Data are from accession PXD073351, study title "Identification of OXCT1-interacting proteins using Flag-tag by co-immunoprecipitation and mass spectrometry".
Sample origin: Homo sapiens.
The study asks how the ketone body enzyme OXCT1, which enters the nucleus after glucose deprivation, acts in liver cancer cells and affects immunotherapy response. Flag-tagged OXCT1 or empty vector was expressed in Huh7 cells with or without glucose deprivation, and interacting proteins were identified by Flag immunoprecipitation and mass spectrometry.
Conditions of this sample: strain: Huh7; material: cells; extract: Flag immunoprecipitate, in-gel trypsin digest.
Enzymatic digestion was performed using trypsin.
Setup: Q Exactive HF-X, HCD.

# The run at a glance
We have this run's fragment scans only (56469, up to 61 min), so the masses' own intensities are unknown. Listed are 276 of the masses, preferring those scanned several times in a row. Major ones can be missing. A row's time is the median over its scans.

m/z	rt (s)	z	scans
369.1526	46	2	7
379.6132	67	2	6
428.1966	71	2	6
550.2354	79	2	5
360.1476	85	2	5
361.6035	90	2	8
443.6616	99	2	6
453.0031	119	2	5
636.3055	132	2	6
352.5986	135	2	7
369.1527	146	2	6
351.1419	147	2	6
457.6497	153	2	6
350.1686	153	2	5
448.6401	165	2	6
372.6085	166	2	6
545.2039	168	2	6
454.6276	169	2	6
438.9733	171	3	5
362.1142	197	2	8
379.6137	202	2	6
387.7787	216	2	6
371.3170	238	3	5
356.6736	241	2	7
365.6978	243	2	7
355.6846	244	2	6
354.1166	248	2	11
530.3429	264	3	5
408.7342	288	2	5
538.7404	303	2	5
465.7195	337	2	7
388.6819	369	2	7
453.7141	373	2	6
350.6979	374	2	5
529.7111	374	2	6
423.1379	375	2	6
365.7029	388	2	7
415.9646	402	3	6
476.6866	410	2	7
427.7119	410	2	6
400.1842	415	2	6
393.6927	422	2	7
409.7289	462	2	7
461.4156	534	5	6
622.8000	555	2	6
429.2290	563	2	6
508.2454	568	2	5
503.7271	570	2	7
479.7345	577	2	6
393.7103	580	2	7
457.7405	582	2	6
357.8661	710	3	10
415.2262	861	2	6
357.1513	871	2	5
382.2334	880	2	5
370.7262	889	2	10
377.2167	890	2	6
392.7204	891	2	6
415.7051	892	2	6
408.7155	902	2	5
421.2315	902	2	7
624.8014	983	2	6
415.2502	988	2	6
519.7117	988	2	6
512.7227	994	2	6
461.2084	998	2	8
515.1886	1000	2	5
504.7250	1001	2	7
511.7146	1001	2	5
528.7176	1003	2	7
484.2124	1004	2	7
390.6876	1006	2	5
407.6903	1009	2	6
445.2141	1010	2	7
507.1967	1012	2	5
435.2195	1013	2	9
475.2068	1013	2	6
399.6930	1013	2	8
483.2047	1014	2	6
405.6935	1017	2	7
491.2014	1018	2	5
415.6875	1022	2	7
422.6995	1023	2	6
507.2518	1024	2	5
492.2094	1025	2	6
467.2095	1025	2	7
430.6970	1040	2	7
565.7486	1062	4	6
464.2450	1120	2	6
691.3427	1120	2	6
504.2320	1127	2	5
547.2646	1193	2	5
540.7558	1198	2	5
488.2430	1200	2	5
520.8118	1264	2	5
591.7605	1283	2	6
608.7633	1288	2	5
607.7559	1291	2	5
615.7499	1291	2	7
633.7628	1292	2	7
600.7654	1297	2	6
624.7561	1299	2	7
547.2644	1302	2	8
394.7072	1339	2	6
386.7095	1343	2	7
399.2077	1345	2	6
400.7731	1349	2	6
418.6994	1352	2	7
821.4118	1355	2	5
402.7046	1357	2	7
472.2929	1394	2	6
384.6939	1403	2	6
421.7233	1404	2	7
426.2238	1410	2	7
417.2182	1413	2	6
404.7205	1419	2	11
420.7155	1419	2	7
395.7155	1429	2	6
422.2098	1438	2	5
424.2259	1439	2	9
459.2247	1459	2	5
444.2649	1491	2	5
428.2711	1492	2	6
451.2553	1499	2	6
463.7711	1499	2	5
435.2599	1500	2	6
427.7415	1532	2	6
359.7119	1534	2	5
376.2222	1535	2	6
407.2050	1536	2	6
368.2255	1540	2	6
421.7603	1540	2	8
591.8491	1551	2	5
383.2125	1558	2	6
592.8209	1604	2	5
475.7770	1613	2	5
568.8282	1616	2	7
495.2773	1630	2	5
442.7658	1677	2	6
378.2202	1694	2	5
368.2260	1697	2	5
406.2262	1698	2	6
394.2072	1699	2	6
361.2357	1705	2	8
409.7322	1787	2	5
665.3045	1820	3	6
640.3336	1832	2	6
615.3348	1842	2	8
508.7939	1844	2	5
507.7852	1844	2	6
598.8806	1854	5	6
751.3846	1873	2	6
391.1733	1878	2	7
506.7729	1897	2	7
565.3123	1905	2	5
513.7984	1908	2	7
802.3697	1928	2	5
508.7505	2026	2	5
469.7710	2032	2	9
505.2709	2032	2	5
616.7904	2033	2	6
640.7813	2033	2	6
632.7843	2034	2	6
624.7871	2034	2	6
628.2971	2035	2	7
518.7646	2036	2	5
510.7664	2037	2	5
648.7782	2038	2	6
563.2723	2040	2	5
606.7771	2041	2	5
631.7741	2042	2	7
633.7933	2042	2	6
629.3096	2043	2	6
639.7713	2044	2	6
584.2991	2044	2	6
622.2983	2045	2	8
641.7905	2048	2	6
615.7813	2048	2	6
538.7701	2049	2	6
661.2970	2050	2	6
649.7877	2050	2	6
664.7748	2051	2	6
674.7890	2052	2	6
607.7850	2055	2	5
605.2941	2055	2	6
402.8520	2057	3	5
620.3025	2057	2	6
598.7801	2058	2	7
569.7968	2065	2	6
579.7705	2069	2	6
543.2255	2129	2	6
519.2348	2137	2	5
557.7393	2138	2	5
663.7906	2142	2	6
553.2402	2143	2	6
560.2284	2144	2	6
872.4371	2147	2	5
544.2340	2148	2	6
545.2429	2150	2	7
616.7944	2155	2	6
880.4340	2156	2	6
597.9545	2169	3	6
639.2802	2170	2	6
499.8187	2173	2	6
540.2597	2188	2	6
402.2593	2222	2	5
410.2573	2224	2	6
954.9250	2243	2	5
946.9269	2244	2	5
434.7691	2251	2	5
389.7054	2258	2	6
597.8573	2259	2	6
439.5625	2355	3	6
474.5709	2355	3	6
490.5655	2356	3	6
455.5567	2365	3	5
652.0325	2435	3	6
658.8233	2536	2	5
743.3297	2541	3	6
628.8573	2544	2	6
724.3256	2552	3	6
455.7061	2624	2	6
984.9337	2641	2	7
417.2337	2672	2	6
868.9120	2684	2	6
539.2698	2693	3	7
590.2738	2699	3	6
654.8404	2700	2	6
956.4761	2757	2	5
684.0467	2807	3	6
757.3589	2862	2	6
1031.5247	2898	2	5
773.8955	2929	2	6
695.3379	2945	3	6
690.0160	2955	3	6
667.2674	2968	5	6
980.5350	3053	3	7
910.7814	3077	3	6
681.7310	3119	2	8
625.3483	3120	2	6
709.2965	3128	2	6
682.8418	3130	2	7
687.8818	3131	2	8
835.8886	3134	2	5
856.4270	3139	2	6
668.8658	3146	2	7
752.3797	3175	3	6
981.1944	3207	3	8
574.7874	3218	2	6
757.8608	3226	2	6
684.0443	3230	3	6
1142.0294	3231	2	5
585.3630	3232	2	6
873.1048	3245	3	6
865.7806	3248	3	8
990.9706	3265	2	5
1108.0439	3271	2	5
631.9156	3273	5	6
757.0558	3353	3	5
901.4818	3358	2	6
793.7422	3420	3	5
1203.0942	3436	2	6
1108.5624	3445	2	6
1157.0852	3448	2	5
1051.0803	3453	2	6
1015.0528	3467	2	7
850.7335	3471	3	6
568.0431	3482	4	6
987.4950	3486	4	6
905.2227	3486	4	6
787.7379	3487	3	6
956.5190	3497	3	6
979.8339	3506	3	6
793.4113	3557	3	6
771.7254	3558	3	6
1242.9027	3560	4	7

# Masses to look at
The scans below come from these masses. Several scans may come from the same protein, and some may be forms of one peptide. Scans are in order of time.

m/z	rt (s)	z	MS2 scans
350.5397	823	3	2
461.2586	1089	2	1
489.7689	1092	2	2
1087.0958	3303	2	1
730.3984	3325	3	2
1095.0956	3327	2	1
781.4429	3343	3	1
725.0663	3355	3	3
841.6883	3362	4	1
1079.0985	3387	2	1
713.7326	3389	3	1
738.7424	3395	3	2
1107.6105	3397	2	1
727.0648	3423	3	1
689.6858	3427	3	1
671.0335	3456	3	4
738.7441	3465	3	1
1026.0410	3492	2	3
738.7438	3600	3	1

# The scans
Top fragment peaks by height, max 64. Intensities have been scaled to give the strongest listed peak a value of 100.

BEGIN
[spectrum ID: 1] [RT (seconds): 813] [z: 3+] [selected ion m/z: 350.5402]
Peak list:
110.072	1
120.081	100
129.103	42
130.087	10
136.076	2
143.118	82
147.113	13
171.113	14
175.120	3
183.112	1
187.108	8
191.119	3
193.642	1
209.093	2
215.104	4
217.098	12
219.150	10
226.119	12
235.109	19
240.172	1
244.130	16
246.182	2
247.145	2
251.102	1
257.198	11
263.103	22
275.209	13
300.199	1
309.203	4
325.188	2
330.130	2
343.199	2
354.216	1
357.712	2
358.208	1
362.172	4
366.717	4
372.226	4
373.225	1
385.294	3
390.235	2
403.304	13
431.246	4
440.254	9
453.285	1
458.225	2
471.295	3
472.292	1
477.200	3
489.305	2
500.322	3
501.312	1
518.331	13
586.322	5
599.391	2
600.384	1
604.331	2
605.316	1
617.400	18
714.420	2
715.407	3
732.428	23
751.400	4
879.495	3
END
Top hit: AVFDVDKKK [99%]
Peak labels:
147.11	y_1 +K
275.21	y_2 +K
403.30	y_3 +K
518.33	y_4 +D
617.40	y_5 +V
309.20	y_5++
732.43	y_6 +D
366.72	y_6++
879.50	y_7 +F
440.25	y_7++
171.11	b_2 +AV
129.10	y_1-H2O
130.09	y_1-NH3
257.20	y_2-H2O
385.29	y_3-H2O
193.64	y_3-NH3++
500.32	y_4-H2O
599.39	y_5-H2O
300.20	y_5-H2O++
714.42	y_6-H2O
715.41	y_6-NH3
357.71	y_6-H2O++
358.21	y_6-NH3++
431.25	y_7-H2O++
143.12	a_2
187.11	DV-CO internal
215.10	DV internal
219.15	VF-CO internal
235.11	FD-CO internal
244.13	DK internal
247.15	VF internal
263.10	FD internal
330.13	DVD internal
343.20	VDK internal
362.17	VFD internal
372.23	DKK internal
458.23	DVDK internal
471.30	VDKK internal
477.20	FDVD internal
120.08	F immonium

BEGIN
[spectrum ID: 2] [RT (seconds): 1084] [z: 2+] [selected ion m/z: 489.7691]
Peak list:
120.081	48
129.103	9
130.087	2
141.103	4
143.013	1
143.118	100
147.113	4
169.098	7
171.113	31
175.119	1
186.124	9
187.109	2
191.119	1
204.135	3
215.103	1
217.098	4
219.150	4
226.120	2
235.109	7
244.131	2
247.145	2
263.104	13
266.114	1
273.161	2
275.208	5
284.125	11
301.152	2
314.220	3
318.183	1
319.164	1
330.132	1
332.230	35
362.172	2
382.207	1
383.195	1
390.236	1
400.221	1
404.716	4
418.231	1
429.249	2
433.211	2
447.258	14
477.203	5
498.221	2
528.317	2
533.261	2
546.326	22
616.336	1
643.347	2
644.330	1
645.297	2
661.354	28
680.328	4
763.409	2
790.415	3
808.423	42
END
Relative to scan 1, this peptide measures about 71.08 Da lighter. Shared peaks include that scan's b_2 and y_1. Shifted by that mass: scan 1's y_3 to 332.23 (y_2 here), y_4 to 447.26 (y_3 here), y_5 to 546.33 (y_4 here), y_6 to 661.35 (y_5 here), y_7 to 808.42 (y_6 here).
Top hit: AVFDVDK[+57.0215]K [70%]
Peak labels:
147.11	y_1 +K
332.23	y_2 +K[+57.0215]
447.26	y_3 +D
546.33	y_4 +V
661.35	y_5 +D
808.42	y_6 +F
404.72	y_6++
171.11	b_2 +AV
318.18	b_3 +F
433.21	b_4 +D
129.10	y_1-H2O
130.09	y_1-NH3
314.22	y_2-H2O
429.25	y_3-H2O
528.32	y_4-H2O
643.35	y_5-H2O
644.33	y_5-NH3
790.42	y_6-H2O
143.12	a_2
187.11	DV-CO internal
215.10	DV internal
219.15	VF-CO internal
235.11	FD-CO internal
247.15	VF internal
263.10	FD internal
301.15	DK[+57.0215] internal
330.13	DVD internal
362.17	VFD internal
400.22	VDK[+57.0215] internal
477.20	FDVD internal
120.08	F immonium

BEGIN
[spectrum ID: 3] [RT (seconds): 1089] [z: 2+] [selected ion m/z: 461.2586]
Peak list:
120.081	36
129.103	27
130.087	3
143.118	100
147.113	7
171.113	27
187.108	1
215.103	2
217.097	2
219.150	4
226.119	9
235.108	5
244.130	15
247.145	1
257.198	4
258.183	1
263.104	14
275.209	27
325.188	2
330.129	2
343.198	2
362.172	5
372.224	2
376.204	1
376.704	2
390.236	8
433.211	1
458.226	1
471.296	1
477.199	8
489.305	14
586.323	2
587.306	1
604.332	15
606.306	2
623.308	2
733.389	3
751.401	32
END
Compared with scan 1, the neutral mass is about 128.10 Da lighter. Recurring here: that scan's b_2, y_1 and y_2. Moved by the same mass, divided by the ion's charge: scan 1's y_4 to 390.24 (y_3 here), y_5 to 489.31 (y_4 here), y_6 to 604.33 (y_5 here), y_7 to 751.40 (y_6 here), y_7++ to 376.20 (y_6++ here).
Top hit: AVFDVDKK [99%]
Peak labels:
147.11	y_1 +K
275.21	y_2 +K
390.24	y_3 +D
489.31	y_4 +V
604.33	y_5 +D
751.40	y_6 +F
376.20	y_6++
171.11	b_2 +AV
433.21	b_4 +FD
129.10	y_1-H2O
130.09	y_1-NH3
257.20	y_2-H2O
258.18	y_2-NH3
372.22	y_3-H2O
471.30	y_4-H2O
586.32	y_5-H2O
587.31	y_5-NH3
733.39	y_6-H2O
143.12	a_2
187.11	DV-CO internal
215.10	DV internal
219.15	VF-CO internal
235.11	FD-CO internal
244.13	DK internal
247.15	VF internal
263.10	FD internal
330.13	DVD internal
343.20	VDK internal
362.17	VFD internal
458.23	DVDK internal
477.20	FDVD internal
120.08	F immonium

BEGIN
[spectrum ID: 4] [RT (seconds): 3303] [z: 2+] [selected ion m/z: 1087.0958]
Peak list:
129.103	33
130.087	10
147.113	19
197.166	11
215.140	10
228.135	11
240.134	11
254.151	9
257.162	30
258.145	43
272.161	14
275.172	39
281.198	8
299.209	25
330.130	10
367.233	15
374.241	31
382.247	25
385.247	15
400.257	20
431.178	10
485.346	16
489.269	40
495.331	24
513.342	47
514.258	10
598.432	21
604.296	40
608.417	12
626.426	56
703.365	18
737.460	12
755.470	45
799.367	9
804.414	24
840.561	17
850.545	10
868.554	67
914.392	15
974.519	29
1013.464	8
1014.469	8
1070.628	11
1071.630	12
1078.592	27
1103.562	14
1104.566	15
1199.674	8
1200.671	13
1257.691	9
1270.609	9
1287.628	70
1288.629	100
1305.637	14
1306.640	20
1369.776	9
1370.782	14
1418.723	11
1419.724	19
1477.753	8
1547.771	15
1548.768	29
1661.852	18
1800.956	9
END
Top hit: KGLTLIELW[+15.9949]EGLTVDDVQK [90%]
Peak labels:
147.11	y_1 +K
275.17	y_2 +Q
374.24	y_3 +V
489.27	y_4 +D
604.30	y_5 +D
703.37	y_6 +V
804.41	y_7 +T
974.52	y_9 +GL
1103.56	y_10 +E
1305.64	y_11 +W[+15.9949]
1418.72	y_12 +L
1547.77	y_13 +E
299.21	b_3 +KGL
400.26	b_4 +T
513.34	b_5 +L
626.43	b_6 +I
755.47	b_7 +E
868.55	b_8 +L
1070.63	b_9 +W[+15.9949]
1199.67	b_10 +E
1369.78	b_12 +GL
129.10	y_1-H2O
130.09	y_1-NH3
257.16	y_2-H2O
258.15	y_2-NH3
1287.63	y_11-H2O
281.20	b_3-H2O
382.25	b_4-H2O
495.33	b_5-H2O
608.42	b_6-H2O
737.46	b_7-H2O
850.55	b_8-H2O
485.35	a_5
598.43	a_6
840.56	a_8
1078.59	prec-NH3++
215.14	LT internal
228.14	VQ internal
254.15	GLT-H2O internal
272.16	GLT internal
330.13	VDD internal
385.25	GLTL internal
431.18	TVDD internal
1071.63	b_9 13C
1104.57	y_10 13C
1288.63	y_11-H2O 13C
1306.64	y_11 13C
1370.78	b_12 13C

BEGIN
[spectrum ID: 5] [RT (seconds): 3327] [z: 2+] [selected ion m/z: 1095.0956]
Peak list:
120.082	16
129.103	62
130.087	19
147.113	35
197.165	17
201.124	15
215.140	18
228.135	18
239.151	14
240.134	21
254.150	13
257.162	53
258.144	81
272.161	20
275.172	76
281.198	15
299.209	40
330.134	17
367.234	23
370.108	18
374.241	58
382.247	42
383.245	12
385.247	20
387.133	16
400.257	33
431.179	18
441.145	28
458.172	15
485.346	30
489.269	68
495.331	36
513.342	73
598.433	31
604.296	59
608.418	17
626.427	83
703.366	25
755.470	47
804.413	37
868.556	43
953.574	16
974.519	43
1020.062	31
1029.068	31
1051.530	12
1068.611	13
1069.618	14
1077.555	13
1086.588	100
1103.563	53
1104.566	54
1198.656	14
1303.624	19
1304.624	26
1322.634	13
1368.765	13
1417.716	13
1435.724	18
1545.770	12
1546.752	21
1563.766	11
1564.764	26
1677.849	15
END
Relative to scan 4, the neutral mass is about 16.00 Da heavier. The peaks in common include scan 4's y_2, y_3, y_4, y_5, y_6, y_7, y_9 and y_10. Moved by the same mass: scan 4's y_13 to 1563.77.
Top hit: KGLTLIELW[+31.9898]EGLTVDDVQK [90%]
Peak labels:
147.11	y_1 +K
275.17	y_2 +Q
374.24	y_3 +V
489.27	y_4 +D
604.30	y_5 +D
703.37	y_6 +V
804.41	y_7 +T
974.52	y_9 +GL
1103.56	y_10 +E
1563.77	y_13 +ELW[+31.9898]
299.21	b_3 +KGL
400.26	b_4 +T
513.34	b_5 +L
626.43	b_6 +I
755.47	b_7 +E
868.56	b_8 +L
129.10	y_1-H2O
130.09	y_1-NH3
257.16	y_2-H2O
258.14	y_2-NH3
1303.62	y_11-H2O
281.20	b_3-H2O
382.25	b_4-H2O
495.33	b_5-H2O
608.42	b_6-H2O
1068.61	b_9-H2O
485.35	a_5
598.43	a_6
1086.59	prec-NH3++
201.12	TV internal
215.14	LT internal
228.14	VQ internal
254.15	GLT-H2O internal
272.16	GLT internal
330.13	VDD internal
385.25	GLTL internal
431.18	TVDD internal
1069.62	b_9-H2O 13C
1104.57	y_10 13C
1304.62	y_11-H2O 13C

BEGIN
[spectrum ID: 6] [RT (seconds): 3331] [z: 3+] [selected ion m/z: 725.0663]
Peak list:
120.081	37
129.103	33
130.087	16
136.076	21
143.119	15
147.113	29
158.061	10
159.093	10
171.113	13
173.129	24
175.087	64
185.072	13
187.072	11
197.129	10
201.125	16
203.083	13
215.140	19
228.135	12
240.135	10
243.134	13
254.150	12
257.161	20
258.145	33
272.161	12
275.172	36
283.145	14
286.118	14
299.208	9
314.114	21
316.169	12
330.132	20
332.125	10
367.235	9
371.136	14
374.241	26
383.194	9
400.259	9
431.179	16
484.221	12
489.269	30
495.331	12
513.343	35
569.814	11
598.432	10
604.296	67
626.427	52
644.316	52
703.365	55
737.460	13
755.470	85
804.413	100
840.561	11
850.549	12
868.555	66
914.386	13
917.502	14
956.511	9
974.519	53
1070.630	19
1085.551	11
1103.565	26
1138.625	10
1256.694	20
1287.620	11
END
The same neutral mass as scan 4, at another charge and at about the same time. Shared peaks include that scan's y_2, y_3, y_4, y_5, y_6, y_7, y_9 and y_10.
Top hit: KGLTLIELW[+15.9949]EGLTVDDVQK [90%]
Peak labels:
147.11	y_1 +K
275.17	y_2 +Q
374.24	y_3 +V
489.27	y_4 +D
604.30	y_5 +D
703.37	y_6 +V
804.41	y_7 +T
917.50	y_8 +L
974.52	y_9 +G
1103.57	y_10 +E
299.21	b_3 +KGL
400.26	b_4 +T
513.34	b_5 +L
626.43	b_6 +I
755.47	b_7 +E
868.56	b_8 +L
1070.63	b_9 +W[+15.9949]
1256.69	b_11 +EG
129.10	y_1-H2O
130.09	y_1-NH3
257.16	y_2-H2O
258.15	y_2-NH3
956.51	y_9-H2O
1085.55	y_10-H2O
1287.62	y_11-H2O
644.32	y_11-H2O++
495.33	b_5-H2O
737.46	b_7-H2O
850.55	b_8-H2O
598.43	a_6
840.56	a_8
143.12	GL-CO internal
171.11	GL internal
173.13	TV-CO internal
187.07	EG internal
197.13	LT-H2O internal
201.13	TV internal
215.14	LT internal
228.14	VQ internal
243.13	IE internal
254.15	GLT-H2O internal
272.16	GLT internal
314.11	W[+15.9949]E-H2O internal
316.17	LW[+15.9949] internal
330.13	VDD internal
332.13	W[+15.9949]E internal
431.18	TVDD internal
159.09	W immonium

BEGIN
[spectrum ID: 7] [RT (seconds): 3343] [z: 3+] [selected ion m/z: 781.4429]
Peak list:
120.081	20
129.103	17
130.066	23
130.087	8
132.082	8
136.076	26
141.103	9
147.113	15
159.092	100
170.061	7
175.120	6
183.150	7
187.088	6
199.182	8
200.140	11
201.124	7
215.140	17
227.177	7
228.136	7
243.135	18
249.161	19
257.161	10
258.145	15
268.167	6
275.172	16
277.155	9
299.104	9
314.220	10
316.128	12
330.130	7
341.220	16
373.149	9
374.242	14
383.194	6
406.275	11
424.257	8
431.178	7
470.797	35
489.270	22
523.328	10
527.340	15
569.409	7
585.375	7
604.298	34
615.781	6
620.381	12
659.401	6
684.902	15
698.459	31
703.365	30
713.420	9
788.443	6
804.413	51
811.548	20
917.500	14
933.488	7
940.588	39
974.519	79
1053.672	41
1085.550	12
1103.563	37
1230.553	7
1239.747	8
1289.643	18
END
Relative to scan 5, this peptide measures about 153.13 Da heavier. Recurring here: scan 5's y_2, y_3, y_4, y_5, y_6, y_7, y_9 and y_10.
Top hit: KK[+57.0215]GLTLIELWEGLTVDDVQK [55%]; else [+57.0215]-KKGLTLIELWEGLTVDDVQK [10%]
Peak labels (first sequence):
147.11	y_1 +K
275.17	y_2 +Q
374.24	y_3 +V
489.27	y_4 +D
604.30	y_5 +D
703.37	y_6 +V
804.41	y_7 +T
917.50	y_8 +L
974.52	y_9 +G
1103.56	y_10 +E
1289.64	y_11 +W
314.22	b_2 +KK[+57.0215]
585.38	b_5 +GLT
698.46	b_6 +L
811.55	b_7 +I
406.28	b_7++
940.59	b_8 +E
470.80	b_8++
1053.67	b_9 +L
527.34	b_9++
1239.75	b_10 +W
620.38	b_10++
684.90	b_11++ +E
129.10	y_1-H2O
130.09	y_1-NH3
257.16	y_2-H2O
258.15	y_2-NH3
1085.55	y_10-H2O
341.22	b_6-NH3++
199.18	LI-CO internal
200.14	VQ-CO internal
201.12	TV internal
215.14	LT internal
227.18	LI internal
228.14	VQ internal
243.14	IE internal
330.13	VDD internal
373.15	WEG internal
431.18	TVDD internal
159.09	W immonium

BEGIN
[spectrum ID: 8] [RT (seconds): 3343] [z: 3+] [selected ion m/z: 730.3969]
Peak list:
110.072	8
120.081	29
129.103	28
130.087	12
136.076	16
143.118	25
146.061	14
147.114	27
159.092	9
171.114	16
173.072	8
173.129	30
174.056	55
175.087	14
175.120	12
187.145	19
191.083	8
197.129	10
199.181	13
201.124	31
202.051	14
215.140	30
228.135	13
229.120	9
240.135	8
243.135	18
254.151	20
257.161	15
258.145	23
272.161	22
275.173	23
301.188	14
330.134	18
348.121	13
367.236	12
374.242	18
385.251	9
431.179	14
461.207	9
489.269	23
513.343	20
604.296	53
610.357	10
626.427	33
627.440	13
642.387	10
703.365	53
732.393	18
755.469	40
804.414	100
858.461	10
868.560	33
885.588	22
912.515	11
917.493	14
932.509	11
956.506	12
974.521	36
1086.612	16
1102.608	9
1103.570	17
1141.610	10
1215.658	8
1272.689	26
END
Same neutral mass as scan 5, at another charge and at about the same time. Recurring here: scan 5's y_2, y_3, y_4, y_5, y_6, y_7, y_9 and y_10.
Top hit: KGLTLIELW[+31.9898]EGLTVDDVQK [90%]
Peak labels:
147.11	y_1 +K
275.17	y_2 +Q
374.24	y_3 +V
489.27	y_4 +D
604.30	y_5 +D
703.37	y_6 +V
804.41	y_7 +T
917.49	y_8 +L
974.52	y_9 +G
1103.57	y_10 +E
513.34	b_5
626.43	b_6 +I
755.47	b_7 +E
868.56	b_8 +L
1215.66	b_10 +W[+31.9898]E
1272.69	b_11 +G
129.10	y_1-H2O
130.09	y_1-NH3
257.16	y_2-H2O
258.15	y_2-NH3
956.51	y_9-H2O
143.12	GL-CO internal
171.11	GL internal
173.13	TV-CO internal
187.15	LT-CO internal
197.13	LT-H2O internal
201.12	TV internal
215.14	LT internal
228.14	VQ internal
243.14	IE internal
254.15	GLT-H2O internal
272.16	GLT internal
330.13	VDD internal
348.12	W[+31.9898]E internal
431.18	TVDD internal
461.21	ELW[+31.9898] internal
159.09	W immonium

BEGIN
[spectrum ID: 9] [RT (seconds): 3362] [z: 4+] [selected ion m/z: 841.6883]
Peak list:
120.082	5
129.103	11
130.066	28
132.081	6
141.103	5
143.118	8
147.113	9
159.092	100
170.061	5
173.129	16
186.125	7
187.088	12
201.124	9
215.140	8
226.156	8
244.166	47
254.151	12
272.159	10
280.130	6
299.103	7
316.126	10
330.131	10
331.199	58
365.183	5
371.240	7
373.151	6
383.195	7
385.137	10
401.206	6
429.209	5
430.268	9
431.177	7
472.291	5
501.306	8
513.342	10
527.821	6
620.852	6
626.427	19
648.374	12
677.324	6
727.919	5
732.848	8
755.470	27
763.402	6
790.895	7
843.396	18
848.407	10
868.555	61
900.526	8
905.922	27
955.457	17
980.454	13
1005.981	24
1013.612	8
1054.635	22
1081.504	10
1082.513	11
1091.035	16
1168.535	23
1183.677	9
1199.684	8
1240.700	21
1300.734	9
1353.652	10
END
Relative to scan 5, this peptide measures about 1174.55 Da heavier. Shared peaks include scan 5's b_5, b_6, b_7, b_8 and y_1.
Top hit: KGLTLIELWEGLTVDDVQK[+57.0215]STGC[+57.0215]DFAVSPK [90%]
Peak labels:
147.11	y_1 +K
244.17	y_2 +P
331.20	y_3 +S
430.27	y_4 +V
501.31	y_5 +A
648.37	y_6 +F
763.40	y_7 +D
980.45	y_9 +GC[+57.0215]
1081.50	y_10 +T
1168.54	y_11 +S
1353.65	y_12 +K[+57.0215]
677.32	y_12++
790.90	y_14++ +VQ
848.41	y_15++ +D
905.92	y_16++ +D
955.46	y_17++ +V
1005.98	y_18++ +T
1091.04	y_20++ +GL
186.13	b_2 +KG
513.34	b_5 +LTL
626.43	b_6 +I
755.47	b_7 +E
868.56	b_8 +L
1054.64	b_9 +W
527.82	b_9++
1183.68	b_10 +E
1240.70	b_11 +G
620.85	b_11++
727.92	b_13++ +LT
129.10	y_1-H2O
226.16	y_2-H2O
732.85	y_13-NH3++
1082.51	y_20-NH3++
141.10	b_3-H2O++
173.13	TV-CO internal
201.12	TV internal
215.14	LT internal
330.13	VDD internal
373.15	WEG internal
401.21	EGLT internal
431.18	TVDD internal
120.08	F immonium
159.09	W immonium

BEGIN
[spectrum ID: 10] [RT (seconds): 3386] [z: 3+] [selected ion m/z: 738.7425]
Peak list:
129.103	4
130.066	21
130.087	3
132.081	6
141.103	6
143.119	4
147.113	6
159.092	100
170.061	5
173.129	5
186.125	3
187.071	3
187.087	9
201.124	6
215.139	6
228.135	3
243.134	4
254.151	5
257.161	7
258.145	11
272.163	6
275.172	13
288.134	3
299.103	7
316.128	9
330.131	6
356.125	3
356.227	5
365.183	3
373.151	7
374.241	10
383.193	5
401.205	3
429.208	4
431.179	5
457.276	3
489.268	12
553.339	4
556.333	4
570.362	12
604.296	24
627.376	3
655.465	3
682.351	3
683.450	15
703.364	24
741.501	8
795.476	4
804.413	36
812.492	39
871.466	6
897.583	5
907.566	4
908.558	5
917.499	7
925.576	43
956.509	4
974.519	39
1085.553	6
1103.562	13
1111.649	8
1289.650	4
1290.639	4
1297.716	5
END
Top hit: K[+57.0215]GLTLIELWEGLTVDDVQK [50%]; else [+57.0215]-KGLTLIELWEGLTVDDVQK [25%]
Peak labels (first sequence):
147.11	y_1 +K
275.17	y_2 +Q
374.24	y_3 +V
489.27	y_4 +D
604.30	y_5 +D
703.36	y_6 +V
804.41	y_7 +T
917.50	y_8 +L
974.52	y_9 +G
1103.56	y_10 +E
1289.65	y_11 +W
356.23	b_3 +K[+57.0215]GL
457.28	b_4 +T
570.36	b_5 +L
683.45	b_6 +I
812.49	b_7 +E
925.58	b_8 +L
1111.65	b_9 +W
556.33	b_9++
1297.72	b_11 +EG
129.10	y_1-H2O
130.09	y_1-NH3
257.16	y_2-H2O
258.15	y_2-NH3
956.51	y_9-H2O
1085.55	y_10-H2O
553.34	b_5-NH3
907.57	b_8-H2O
897.58	a_8
173.13	TV-CO internal
187.07	EG internal
201.12	TV internal
215.14	LT internal
228.14	VQ internal
243.13	IE internal
254.15	GLT-H2O internal
272.16	GLT internal
288.13	WE-CO internal
316.13	WE internal
330.13	VDD internal
373.15	WEG internal
401.21	EGLT internal
431.18	TVDD internal
159.09	W immonium

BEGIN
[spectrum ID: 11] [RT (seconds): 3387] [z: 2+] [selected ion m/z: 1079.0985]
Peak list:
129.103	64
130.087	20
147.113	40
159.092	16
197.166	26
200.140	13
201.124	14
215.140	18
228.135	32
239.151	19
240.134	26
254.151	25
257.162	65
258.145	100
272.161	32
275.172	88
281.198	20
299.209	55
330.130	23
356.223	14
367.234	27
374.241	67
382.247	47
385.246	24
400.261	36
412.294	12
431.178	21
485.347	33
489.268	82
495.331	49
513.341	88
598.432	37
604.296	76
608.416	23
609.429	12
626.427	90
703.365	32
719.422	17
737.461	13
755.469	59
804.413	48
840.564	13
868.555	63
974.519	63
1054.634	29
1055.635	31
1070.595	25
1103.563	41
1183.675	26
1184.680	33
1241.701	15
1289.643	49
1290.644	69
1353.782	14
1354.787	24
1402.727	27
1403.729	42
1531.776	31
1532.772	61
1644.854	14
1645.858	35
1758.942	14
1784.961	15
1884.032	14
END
Relative to scan 4, this peptide measures about 15.99 Da lighter. Recurring here: that scan's y_2, y_3, y_4, y_5, y_6, y_7, y_9 and y_10. Shifted by that mass: scan 4's b_9 to 1054.63, b_10 to 1183.68, b_12 to 1353.78, y_11 to 1289.64, y_12 to 1402.73.
Top hit: KGLTLIELWEGLTVDDVQK [99%]
Peak labels:
147.11	y_1 +K
275.17	y_2 +Q
374.24	y_3 +V
489.27	y_4 +D
604.30	y_5 +D
703.37	y_6 +V
804.41	y_7 +T
974.52	y_9 +GL
1103.56	y_10 +E
1289.64	y_11 +W
1402.73	y_12 +L
1531.78	y_13 +E
1644.85	y_14 +I
299.21	b_3 +KGL
400.26	b_4 +T
513.34	b_5 +L
626.43	b_6 +I
755.47	b_7 +E
868.56	b_8 +L
1054.63	b_9 +W
1183.68	b_10 +E
1353.78	b_12 +GL
129.10	y_1-H2O
130.09	y_1-NH3
257.16	y_2-H2O
258.15	y_2-NH3
281.20	b_3-H2O
382.25	b_4-H2O
495.33	b_5-H2O
608.42	b_6-H2O
737.46	b_7-H2O
485.35	a_5
598.43	a_6
840.56	a_8
200.14	VQ-CO internal
201.12	TV internal
215.14	LT internal
228.14	VQ internal
254.15	GLT-H2O internal
272.16	GLT internal
330.13	VDD internal
385.25	GLTL internal
431.18	TVDD internal
159.09	W immonium
1055.64	b_9 13C
1184.68	b_10 13C
1290.64	y_11 13C
1403.73	y_12 13C

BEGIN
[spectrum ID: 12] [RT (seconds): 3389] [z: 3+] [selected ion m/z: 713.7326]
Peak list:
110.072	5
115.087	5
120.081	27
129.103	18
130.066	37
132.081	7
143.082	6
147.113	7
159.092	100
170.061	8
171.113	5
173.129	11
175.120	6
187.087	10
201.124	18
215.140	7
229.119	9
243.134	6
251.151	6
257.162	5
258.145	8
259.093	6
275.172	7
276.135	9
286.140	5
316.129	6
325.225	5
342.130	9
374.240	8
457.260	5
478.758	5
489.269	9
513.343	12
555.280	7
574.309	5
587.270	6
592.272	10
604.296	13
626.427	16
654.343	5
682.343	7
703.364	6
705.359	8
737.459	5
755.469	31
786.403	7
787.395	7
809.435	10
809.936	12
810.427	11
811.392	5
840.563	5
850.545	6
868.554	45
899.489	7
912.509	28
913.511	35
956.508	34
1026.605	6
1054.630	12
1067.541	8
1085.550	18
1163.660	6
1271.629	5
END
Against scan 11, the neutral mass is about 18.01 Da lighter. Shared peaks include scan 11's b_8, b_9, y_1, y_2, y_3, y_4, y_5 and y_6. Moved by the same mass: scan 11's y_7 to 786.40, y_9 to 956.51, y_10 to 1085.55, y_11 to 1271.63.
Top hit: KGLTLIELWEGLT[-18.0106]VDDVQK [90%]
Peak labels:
147.11	y_1 +K
275.17	y_2 +Q
374.24	y_3 +V
489.27	y_4 +D
604.30	y_5 +D
703.36	y_6 +V
786.40	y_7 +T[-18.0106]
899.49	y_8 +L
956.51	y_9 +G
478.76	y_9++
1085.55	y_10 +E
1271.63	y_11 +W
513.34	b_5
626.43	b_6 +I
755.47	b_7 +E
868.55	b_8 +L
1054.63	b_9 +W
129.10	y_1-H2O
257.16	y_2-H2O
258.15	y_2-NH3
587.27	y_5-NH3
1067.54	y_10-H2O
737.46	b_7-H2O
850.55	b_8-H2O
840.56	a_8
171.11	GL internal
215.14	LT internal
243.13	IE internal
316.13	WE internal
159.09	W immonium

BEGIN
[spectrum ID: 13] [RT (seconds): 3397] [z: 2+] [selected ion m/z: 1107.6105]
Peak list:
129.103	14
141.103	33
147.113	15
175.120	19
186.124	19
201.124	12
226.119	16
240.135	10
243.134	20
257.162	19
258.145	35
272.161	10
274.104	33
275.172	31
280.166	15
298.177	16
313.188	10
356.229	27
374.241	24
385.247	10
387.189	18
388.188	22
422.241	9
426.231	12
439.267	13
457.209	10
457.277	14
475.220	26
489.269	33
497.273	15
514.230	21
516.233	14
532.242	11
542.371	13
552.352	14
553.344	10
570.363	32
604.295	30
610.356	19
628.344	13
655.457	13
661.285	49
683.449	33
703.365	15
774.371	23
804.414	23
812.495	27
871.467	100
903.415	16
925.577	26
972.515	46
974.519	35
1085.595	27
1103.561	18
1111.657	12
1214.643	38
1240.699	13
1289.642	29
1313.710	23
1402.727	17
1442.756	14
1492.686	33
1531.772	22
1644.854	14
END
Compared with scan 11, the neutral mass is about 57.02 Da heavier. The peaks in common include scan 11's y_6, y_7, y_9, y_10, y_11, y_12, y_13 and y_14. Moved by the same mass: scan 11's b_3 to 356.23, b_4 to 457.28, b_5 to 570.36, b_6 to 683.45, b_7 to 812.50.
Top hit: [+57.0215]-KGLTLIELWEGLTVDDVQK [55%]; else K[+57.0215]GLTLIELWEGLTVDDVQK [15%]
Peak labels (first sequence):
147.11	y_1 +K
275.17	y_2 +Q
374.24	y_3 +V
489.27	y_4 +D
604.30	y_5 +D
703.37	y_6 +V
804.41	y_7 +T
974.52	y_9 +GL
1103.56	y_10 +E
1289.64	y_11 +W
1402.73	y_12 +L
1531.77	y_13 +E
1644.85	y_14 +I
186.12	b_1 +[+57.0215]-K
356.23	b_3 +GL
457.28	b_4 +T
570.36	b_5 +L
683.45	b_6 +I
812.50	b_7 +E
925.58	b_8 +L
1111.66	b_9 +W
1240.70	b_10 +E
129.10	y_1-H2O
257.16	y_2-H2O
258.15	y_2-NH3
226.12	b_2-NH3
439.27	b_4-H2O
552.35	b_5-H2O
542.37	a_5
655.46	a_6
201.12	TV internal
243.13	IE internal
272.16	GLT internal
385.25	GLTL internal

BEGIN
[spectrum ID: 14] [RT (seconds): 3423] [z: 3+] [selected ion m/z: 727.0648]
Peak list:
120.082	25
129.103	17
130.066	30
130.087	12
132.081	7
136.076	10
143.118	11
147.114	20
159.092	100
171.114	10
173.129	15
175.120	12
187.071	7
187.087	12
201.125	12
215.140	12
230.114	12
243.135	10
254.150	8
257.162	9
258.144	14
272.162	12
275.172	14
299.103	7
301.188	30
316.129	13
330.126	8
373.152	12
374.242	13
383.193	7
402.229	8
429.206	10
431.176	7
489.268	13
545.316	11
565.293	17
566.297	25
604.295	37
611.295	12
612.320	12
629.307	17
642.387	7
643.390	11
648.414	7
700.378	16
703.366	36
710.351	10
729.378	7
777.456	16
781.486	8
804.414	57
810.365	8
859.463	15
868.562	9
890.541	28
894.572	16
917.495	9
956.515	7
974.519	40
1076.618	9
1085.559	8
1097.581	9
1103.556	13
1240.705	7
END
Compared with scan 11, the neutral mass is about 21.99 Da heavier. Shared peaks include scan 11's y_2, y_3, y_4, y_5, y_6, y_7, y_9 and y_10. Shifted by that mass: that scan's b_7 to 777.46, b_8 to 890.54, b_9 to 1076.62.
Top hit: KGLTLIELWEGLTVDDVQK + a sodium ion in place of a proton (+21.982 Da) (site open) [90%]
Peak labels:
147.11	y_1 +K
275.17	y_2 +Q
374.24	y_3 +V
489.27	y_4 +D
604.30	y_5 +D
703.37	y_6 +V
804.41	y_7 +T
917.50	y_8 +L
974.52	y_9 +G
1103.56	y_10 +E
777.46	b_7
890.54	b_8 +L
1076.62	b_9 +W
129.10	y_1-H2O
130.09	y_1-NH3
257.16	y_2-H2O
258.14	y_2-NH3
956.52	y_9-H2O
1085.56	y_10-H2O
143.12	GL-CO internal
171.11	GL internal
173.13	TV-CO internal
187.07	EG internal
201.13	TV internal
215.14	LT internal
254.15	GLT-H2O internal
272.16	GLT internal
316.13	WE internal
373.15	WEG internal
431.18	TVDD internal
159.09	W immonium

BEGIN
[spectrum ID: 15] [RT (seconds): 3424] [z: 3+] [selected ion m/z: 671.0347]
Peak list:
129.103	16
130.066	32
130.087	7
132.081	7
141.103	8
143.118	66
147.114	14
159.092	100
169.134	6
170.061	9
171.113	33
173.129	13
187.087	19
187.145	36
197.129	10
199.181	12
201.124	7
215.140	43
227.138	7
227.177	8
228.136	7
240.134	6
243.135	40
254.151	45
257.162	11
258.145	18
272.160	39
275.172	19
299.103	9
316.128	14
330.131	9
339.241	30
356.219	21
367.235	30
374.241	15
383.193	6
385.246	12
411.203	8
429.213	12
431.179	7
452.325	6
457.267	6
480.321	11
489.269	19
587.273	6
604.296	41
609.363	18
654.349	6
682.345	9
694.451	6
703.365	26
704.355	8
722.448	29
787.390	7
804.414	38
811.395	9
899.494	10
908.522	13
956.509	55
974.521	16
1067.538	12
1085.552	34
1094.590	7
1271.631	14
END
Against scan 12, this peptide measures about 128.09 Da lighter. The peaks in common include scan 12's y_1, y_2, y_3, y_4, y_5, y_6, y_10 and y_11. Moved by the same mass: that scan's b_5 to 385.25 (b_4 here).
Top hit: GLTLIELWE[-18.0106]GLTVDDVQK [70%]; else GLTLIE[-18.0106]LWEGLTVDDVQK [5%]
Peak labels (first sequence):
147.11	y_1 +K
275.17	y_2 +Q
374.24	y_3 +V
489.27	y_4 +D
604.30	y_5 +D
703.37	y_6 +V
804.41	y_7 +T
974.52	y_9 +GL
1085.55	y_10 +E[-18.0106]
1271.63	y_11 +W
171.11	b_2 +GL
272.16	b_3 +T
385.25	b_4 +L
1094.59	b_10
129.10	y_1-H2O
130.09	y_1-NH3
257.16	y_2-H2O
258.15	y_2-NH3
587.27	y_5-NH3
787.39	y_7-NH3
899.49	y_8-H2O
956.51	y_9-H2O
1067.54	y_10-H2O
254.15	b_3-H2O
367.24	b_4-H2O
480.32	b_5-H2O
609.36	b_6-H2O
722.45	b_7-H2O
908.52	b_8-H2O
143.12	a_2
173.13	TV-CO internal
187.15	LT-CO internal
197.13	LT-H2O internal
199.18	LI-CO internal
201.12	TV internal
215.14	LT internal
227.18	LI internal
228.14	VQ internal
243.14	IE internal
330.13	VDD internal
356.22	LIE internal
383.19	E[-18.0106]GLT internal
411.20	LWE[-18.0106] internal
429.21	ELW internal
431.18	TVDD internal
457.27	TLIE internal
159.09	W immonium

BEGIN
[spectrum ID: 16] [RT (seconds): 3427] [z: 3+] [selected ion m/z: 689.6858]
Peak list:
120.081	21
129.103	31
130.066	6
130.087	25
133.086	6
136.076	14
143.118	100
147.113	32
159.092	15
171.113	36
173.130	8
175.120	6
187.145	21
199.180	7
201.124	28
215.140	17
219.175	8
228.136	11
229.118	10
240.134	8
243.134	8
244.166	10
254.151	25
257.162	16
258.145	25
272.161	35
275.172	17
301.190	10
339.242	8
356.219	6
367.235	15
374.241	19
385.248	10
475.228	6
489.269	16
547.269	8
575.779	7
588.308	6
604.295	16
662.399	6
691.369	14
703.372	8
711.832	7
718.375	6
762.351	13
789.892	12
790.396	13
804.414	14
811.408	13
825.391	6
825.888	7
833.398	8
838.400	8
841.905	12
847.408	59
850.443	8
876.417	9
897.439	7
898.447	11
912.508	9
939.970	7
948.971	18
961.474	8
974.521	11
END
Against scan 11, this peptide measures about 90.15 Da lighter. Recurring here: scan 11's y_1, y_2, y_3, y_4, y_5, y_6, y_7 and y_9.
Top hit: GLTLIELWEGLTVDDVQK with a calcium ion in place of two protons (+37.947 Da); the site is not settled [90%]
Peak labels:
147.11	y_1 +K
275.17	y_2 +Q
374.24	y_3 +V
489.27	y_4 +D
604.30	y_5 +D
703.37	y_6 +V
804.41	y_7 +T
974.52	y_9 +GL
841.91	y_14++
898.45	y_15++ +L
948.97	y_16++ +T
171.11	b_2 +GL
272.16	b_3 +T
385.25	b_4 +L
129.10	y_1-H2O
130.09	y_1-NH3
257.16	y_2-H2O
258.15	y_2-NH3
833.40	y_14-NH3++
939.97	y_16-H2O++
254.15	b_3-H2O
367.24	b_4-H2O
143.12	a_2
244.17	a_3
173.13	TV-CO internal
187.15	LT-CO internal
201.12	TV internal
215.14	LT internal
228.14	VQ internal
159.09	W immonium

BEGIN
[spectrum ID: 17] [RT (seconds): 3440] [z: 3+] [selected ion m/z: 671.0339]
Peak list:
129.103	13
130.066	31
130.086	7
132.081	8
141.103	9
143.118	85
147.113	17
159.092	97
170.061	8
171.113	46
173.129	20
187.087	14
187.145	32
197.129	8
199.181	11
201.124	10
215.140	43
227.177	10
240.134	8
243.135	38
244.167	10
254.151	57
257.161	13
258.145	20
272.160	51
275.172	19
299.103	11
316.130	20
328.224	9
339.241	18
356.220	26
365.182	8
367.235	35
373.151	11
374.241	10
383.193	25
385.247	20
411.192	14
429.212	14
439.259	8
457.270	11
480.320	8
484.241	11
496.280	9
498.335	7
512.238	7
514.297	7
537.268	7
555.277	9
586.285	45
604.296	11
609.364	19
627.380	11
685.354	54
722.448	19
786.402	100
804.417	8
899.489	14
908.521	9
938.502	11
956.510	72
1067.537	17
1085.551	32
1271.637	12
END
Top hit: unidentified

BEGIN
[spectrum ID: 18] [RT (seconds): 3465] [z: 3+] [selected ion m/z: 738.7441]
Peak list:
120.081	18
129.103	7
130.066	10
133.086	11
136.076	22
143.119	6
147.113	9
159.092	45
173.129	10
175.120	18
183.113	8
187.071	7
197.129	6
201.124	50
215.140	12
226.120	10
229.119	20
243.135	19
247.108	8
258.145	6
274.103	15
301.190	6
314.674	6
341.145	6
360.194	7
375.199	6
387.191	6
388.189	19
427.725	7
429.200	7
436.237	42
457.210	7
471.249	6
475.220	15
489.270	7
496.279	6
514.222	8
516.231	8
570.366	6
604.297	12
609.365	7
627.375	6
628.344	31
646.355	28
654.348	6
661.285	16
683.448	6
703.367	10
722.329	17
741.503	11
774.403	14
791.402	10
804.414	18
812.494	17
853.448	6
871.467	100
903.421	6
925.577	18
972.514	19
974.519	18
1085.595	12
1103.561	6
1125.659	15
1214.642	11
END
Compared with scan 11, this peptide measures about 57.03 Da heavier. The peaks in common include scan 11's y_1, y_4, y_5, y_6, y_7, y_9 and y_10. Moved by the same mass: scan 11's b_5 to 570.37, b_6 to 683.45, b_7 to 812.49, b_8 to 925.58.
Top hit: K[+57.0215]GLTLIELWEGLTVDDVQK [60%]; else [+57.0215]-KGLTLIELWEGLTVDDVQK [5%]
Peak labels (first sequence):
147.11	y_1 +K
489.27	y_4 +DVQ
604.30	y_5 +D
703.37	y_6 +V
804.41	y_7 +T
974.52	y_9 +GL
1103.56	y_10 +E
570.37	b_5
683.45	b_6 +I
812.49	b_7 +E
925.58	b_8 +L
129.10	y_1-H2O
258.15	y_2-NH3
226.12	b_2-NH3
429.20	VDDV internal
159.09	W immonium

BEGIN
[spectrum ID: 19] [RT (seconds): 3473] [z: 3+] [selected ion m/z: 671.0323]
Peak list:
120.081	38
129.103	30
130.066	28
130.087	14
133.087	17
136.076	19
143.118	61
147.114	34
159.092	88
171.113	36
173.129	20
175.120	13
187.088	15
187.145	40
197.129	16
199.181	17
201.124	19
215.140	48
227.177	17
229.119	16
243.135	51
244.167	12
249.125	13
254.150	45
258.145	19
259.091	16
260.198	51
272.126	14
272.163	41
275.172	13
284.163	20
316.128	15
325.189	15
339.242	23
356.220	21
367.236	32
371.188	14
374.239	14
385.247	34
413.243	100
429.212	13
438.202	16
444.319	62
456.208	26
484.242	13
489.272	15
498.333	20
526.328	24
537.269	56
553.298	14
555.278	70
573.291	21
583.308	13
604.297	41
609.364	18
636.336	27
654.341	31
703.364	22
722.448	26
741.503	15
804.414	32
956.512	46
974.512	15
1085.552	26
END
Against scan 12, this peptide measures about 128.10 Da lighter. Recurring here: scan 12's y_1, y_2, y_3, y_4, y_5 and y_6. Shifted by that mass: that scan's b_5 to 385.25 (b_4 here), b_6 to 498.33 (b_5 here).
Top hit: GLTLIE[-18.0106]LWEGLTVDDVQK [55%]; else GLTLIELWE[-18.0106]GLTVDDVQK [20%]; else GLTLIELWEGLT[-18.0106]VDDVQK [10%]
Peak labels (first sequence):
147.11	y_1 +K
275.17	y_2 +Q
374.24	y_3 +V
489.27	y_4 +D
604.30	y_5 +D
703.36	y_6 +V
804.41	y_7 +T
974.51	y_9 +GL
171.11	b_2 +GL
272.16	b_3 +T
385.25	b_4 +L
498.33	b_5 +I
609.36	b_6 +E[-18.0106]
722.45	b_7 +L
129.10	y_1-H2O
130.09	y_1-NH3
258.15	y_2-NH3
956.51	y_9-H2O
1085.55	y_10-H2O
254.15	b_3-H2O
367.24	b_4-H2O
143.12	a_2
244.17	a_3
429.21	LWE internal
159.09	W immonium

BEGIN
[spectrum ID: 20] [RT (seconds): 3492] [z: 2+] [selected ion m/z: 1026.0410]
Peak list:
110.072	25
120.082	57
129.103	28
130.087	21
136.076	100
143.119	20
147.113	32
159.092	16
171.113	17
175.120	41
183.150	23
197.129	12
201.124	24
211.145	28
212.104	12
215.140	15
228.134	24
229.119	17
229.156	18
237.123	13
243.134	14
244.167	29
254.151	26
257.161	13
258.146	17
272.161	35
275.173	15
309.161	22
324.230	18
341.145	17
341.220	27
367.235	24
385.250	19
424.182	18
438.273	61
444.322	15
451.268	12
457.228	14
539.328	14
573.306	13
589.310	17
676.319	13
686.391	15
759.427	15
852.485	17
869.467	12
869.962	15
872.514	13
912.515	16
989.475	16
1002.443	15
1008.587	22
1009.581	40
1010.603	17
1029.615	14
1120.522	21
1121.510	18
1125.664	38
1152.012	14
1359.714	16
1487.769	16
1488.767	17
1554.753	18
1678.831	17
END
Top hit: GLTLIELWEGLTVDDVQK with a sodium ion in place of a proton (+21.982 Da); the site is not settled [40%]
Peak labels:
147.11	y_1 +K
275.17	y_2 +Q
171.11	b_2 +GL
272.16	b_3 +T
385.25	b_4 +L
129.10	y_1-H2O
130.09	y_1-NH3
257.16	y_2-H2O
258.15	y_2-NH3
254.15	b_3-H2O
367.24	b_4-H2O
143.12	a_2
244.17	a_3
159.09	W immonium

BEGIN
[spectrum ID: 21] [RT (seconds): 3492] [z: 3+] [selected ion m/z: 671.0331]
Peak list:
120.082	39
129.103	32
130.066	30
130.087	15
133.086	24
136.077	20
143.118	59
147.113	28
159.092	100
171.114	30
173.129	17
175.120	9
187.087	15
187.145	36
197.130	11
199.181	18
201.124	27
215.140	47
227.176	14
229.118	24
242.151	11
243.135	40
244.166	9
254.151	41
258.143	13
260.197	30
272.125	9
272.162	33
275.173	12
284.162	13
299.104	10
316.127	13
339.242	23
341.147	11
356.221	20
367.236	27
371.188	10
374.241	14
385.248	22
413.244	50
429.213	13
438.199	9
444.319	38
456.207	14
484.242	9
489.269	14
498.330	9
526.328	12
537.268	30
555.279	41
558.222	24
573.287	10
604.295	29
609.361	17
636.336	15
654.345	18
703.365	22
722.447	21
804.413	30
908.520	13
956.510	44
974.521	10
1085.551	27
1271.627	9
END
Top hit: no peptide assigned

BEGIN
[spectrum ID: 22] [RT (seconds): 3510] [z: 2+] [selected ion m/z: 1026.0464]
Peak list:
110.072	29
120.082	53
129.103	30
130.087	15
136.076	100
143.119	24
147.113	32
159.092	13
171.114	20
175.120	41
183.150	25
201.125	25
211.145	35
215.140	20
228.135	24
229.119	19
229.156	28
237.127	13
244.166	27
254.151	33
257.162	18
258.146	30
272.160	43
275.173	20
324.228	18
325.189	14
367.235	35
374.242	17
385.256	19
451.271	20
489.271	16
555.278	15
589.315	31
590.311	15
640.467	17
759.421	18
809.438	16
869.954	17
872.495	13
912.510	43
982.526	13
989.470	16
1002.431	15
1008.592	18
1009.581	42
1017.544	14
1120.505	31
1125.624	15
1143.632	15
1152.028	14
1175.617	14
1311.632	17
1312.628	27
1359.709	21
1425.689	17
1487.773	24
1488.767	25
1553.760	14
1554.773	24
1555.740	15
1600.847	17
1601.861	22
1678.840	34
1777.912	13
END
Top hit: GLTLIELWEGLTVDDVQK with a sodium ion in place of a proton (+21.982 Da) (unlocalised) [40%]
Peak labels:
147.11	y_1 +K
275.17	y_2 +Q
374.24	y_3 +V
489.27	y_4 +D
1311.63	y_11
1553.76	y_13 +EL
171.11	b_2 +GL
272.16	b_3 +T
129.10	y_1-H2O
130.09	y_1-NH3
257.16	y_2-H2O
258.15	y_2-NH3
254.15	b_3-H2O
367.24	b_4-H2O
143.12	a_2
244.17	a_3
1017.54	prec-NH3++
159.09	W immonium
1312.63	y_11 13C
1554.77	y_13 13C

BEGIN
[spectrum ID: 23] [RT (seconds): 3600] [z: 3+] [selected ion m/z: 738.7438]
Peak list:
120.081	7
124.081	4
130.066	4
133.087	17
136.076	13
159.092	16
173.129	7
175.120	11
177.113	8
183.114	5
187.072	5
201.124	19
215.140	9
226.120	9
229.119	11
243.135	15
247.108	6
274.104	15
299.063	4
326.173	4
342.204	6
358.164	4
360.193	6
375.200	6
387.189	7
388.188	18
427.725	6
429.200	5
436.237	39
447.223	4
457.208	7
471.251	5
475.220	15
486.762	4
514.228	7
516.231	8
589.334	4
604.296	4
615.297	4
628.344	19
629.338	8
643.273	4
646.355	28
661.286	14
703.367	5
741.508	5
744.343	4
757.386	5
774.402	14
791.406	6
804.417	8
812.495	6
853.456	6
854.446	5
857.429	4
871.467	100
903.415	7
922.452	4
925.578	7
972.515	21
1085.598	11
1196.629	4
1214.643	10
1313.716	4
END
Top hit: K[+57.0215]GLTLIELWEGLTVDDVQK [30%]; else [+57.0215]-KGLTLIELWEGLTVDDVQK [5%]
Peak labels (first sequence):
604.30	y_5
703.37	y_6 +V
804.42	y_7 +T
812.50	b_7
925.58	b_8 +L
757.39	y_13-H2O++
226.12	b_2-NH3
159.09	W immonium

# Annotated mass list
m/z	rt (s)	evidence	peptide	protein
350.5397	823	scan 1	AVFDVDKKK	OXCT1
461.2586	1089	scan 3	AVFDVDKK	OXCT1
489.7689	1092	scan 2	AVFDVDK[+57.0215]K (uncertain)	OXCT1, if the peptide is right
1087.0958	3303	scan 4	KGLTLIELW[+15.9949]EGLTVDDVQK	OXCT1
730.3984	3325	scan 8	KGLTLIELW[+31.9898]EGLTVDDVQK	OXCT1
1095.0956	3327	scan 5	KGLTLIELW[+31.9898]EGLTVDDVQK	OXCT1
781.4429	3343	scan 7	KK[+57.0215]GLTLIELWEGLTVDDVQK (uncertain)	OXCT1, if the peptide is right
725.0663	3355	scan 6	KGLTLIELW[+15.9949]EGLTVDDVQK	OXCT1
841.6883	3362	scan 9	KGLTLIELWEGLTVDDVQK[+57.0215]STGC[+57.0215]DFAVSPK	OXCT1
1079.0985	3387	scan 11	KGLTLIELWEGLTVDDVQK	OXCT1
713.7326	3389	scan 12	KGLTLIELWEGLT[-18.0106]VDDVQK	OXCT1
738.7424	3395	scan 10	K[+57.0215]GLTLIELWEGLTVDDVQK (only a guess)	OXCT1, if the peptide is right
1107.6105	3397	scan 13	[+57.0215]-KGLTLIELWEGLTVDDVQK (uncertain)	OXCT1, if the peptide is right
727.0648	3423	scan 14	KGLTLIELWEGLTVDDVQK and a sodium ion in place of a proton (+21.982 Da), position not fixed by the fragments	OXCT1
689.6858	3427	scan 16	GLTLIELWEGLTVDDVQK with a calcium ion in place of two protons (+37.947 Da) (unlocalised)	OXCT1
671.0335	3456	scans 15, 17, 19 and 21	GLTLIELWE[-18.0106]GLTVDDVQK (uncertain)	OXCT1, if the peptide is right
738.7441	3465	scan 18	K[+57.0215]GLTLIELWEGLTVDDVQK (uncertain)	OXCT1, if the peptide is right
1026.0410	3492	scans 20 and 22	GLTLIELWEGLTVDDVQK with a sodium ion in place of a proton (+21.982 Da); the site is not settled (only a guess)	OXCT1, if the peptide is right
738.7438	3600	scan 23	K[+57.0215]GLTLIELWEGLTVDDVQK (only a guess)	OXCT1, if the peptide is right

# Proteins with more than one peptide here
- Scans 1, 3, 4, 5, 6, 8, 9, 11, 12, 14, 16 and 19: 5 peptides of Succinyl-CoA:3-ketoacid coenzyme A transferase 1, mitochondrial (OXCT1, P55809). These scans cover residues 474-511 of its 520 residues. Scans 2, 7, 10, 13, 15, 18, 20, 22 and 23 may belong here too.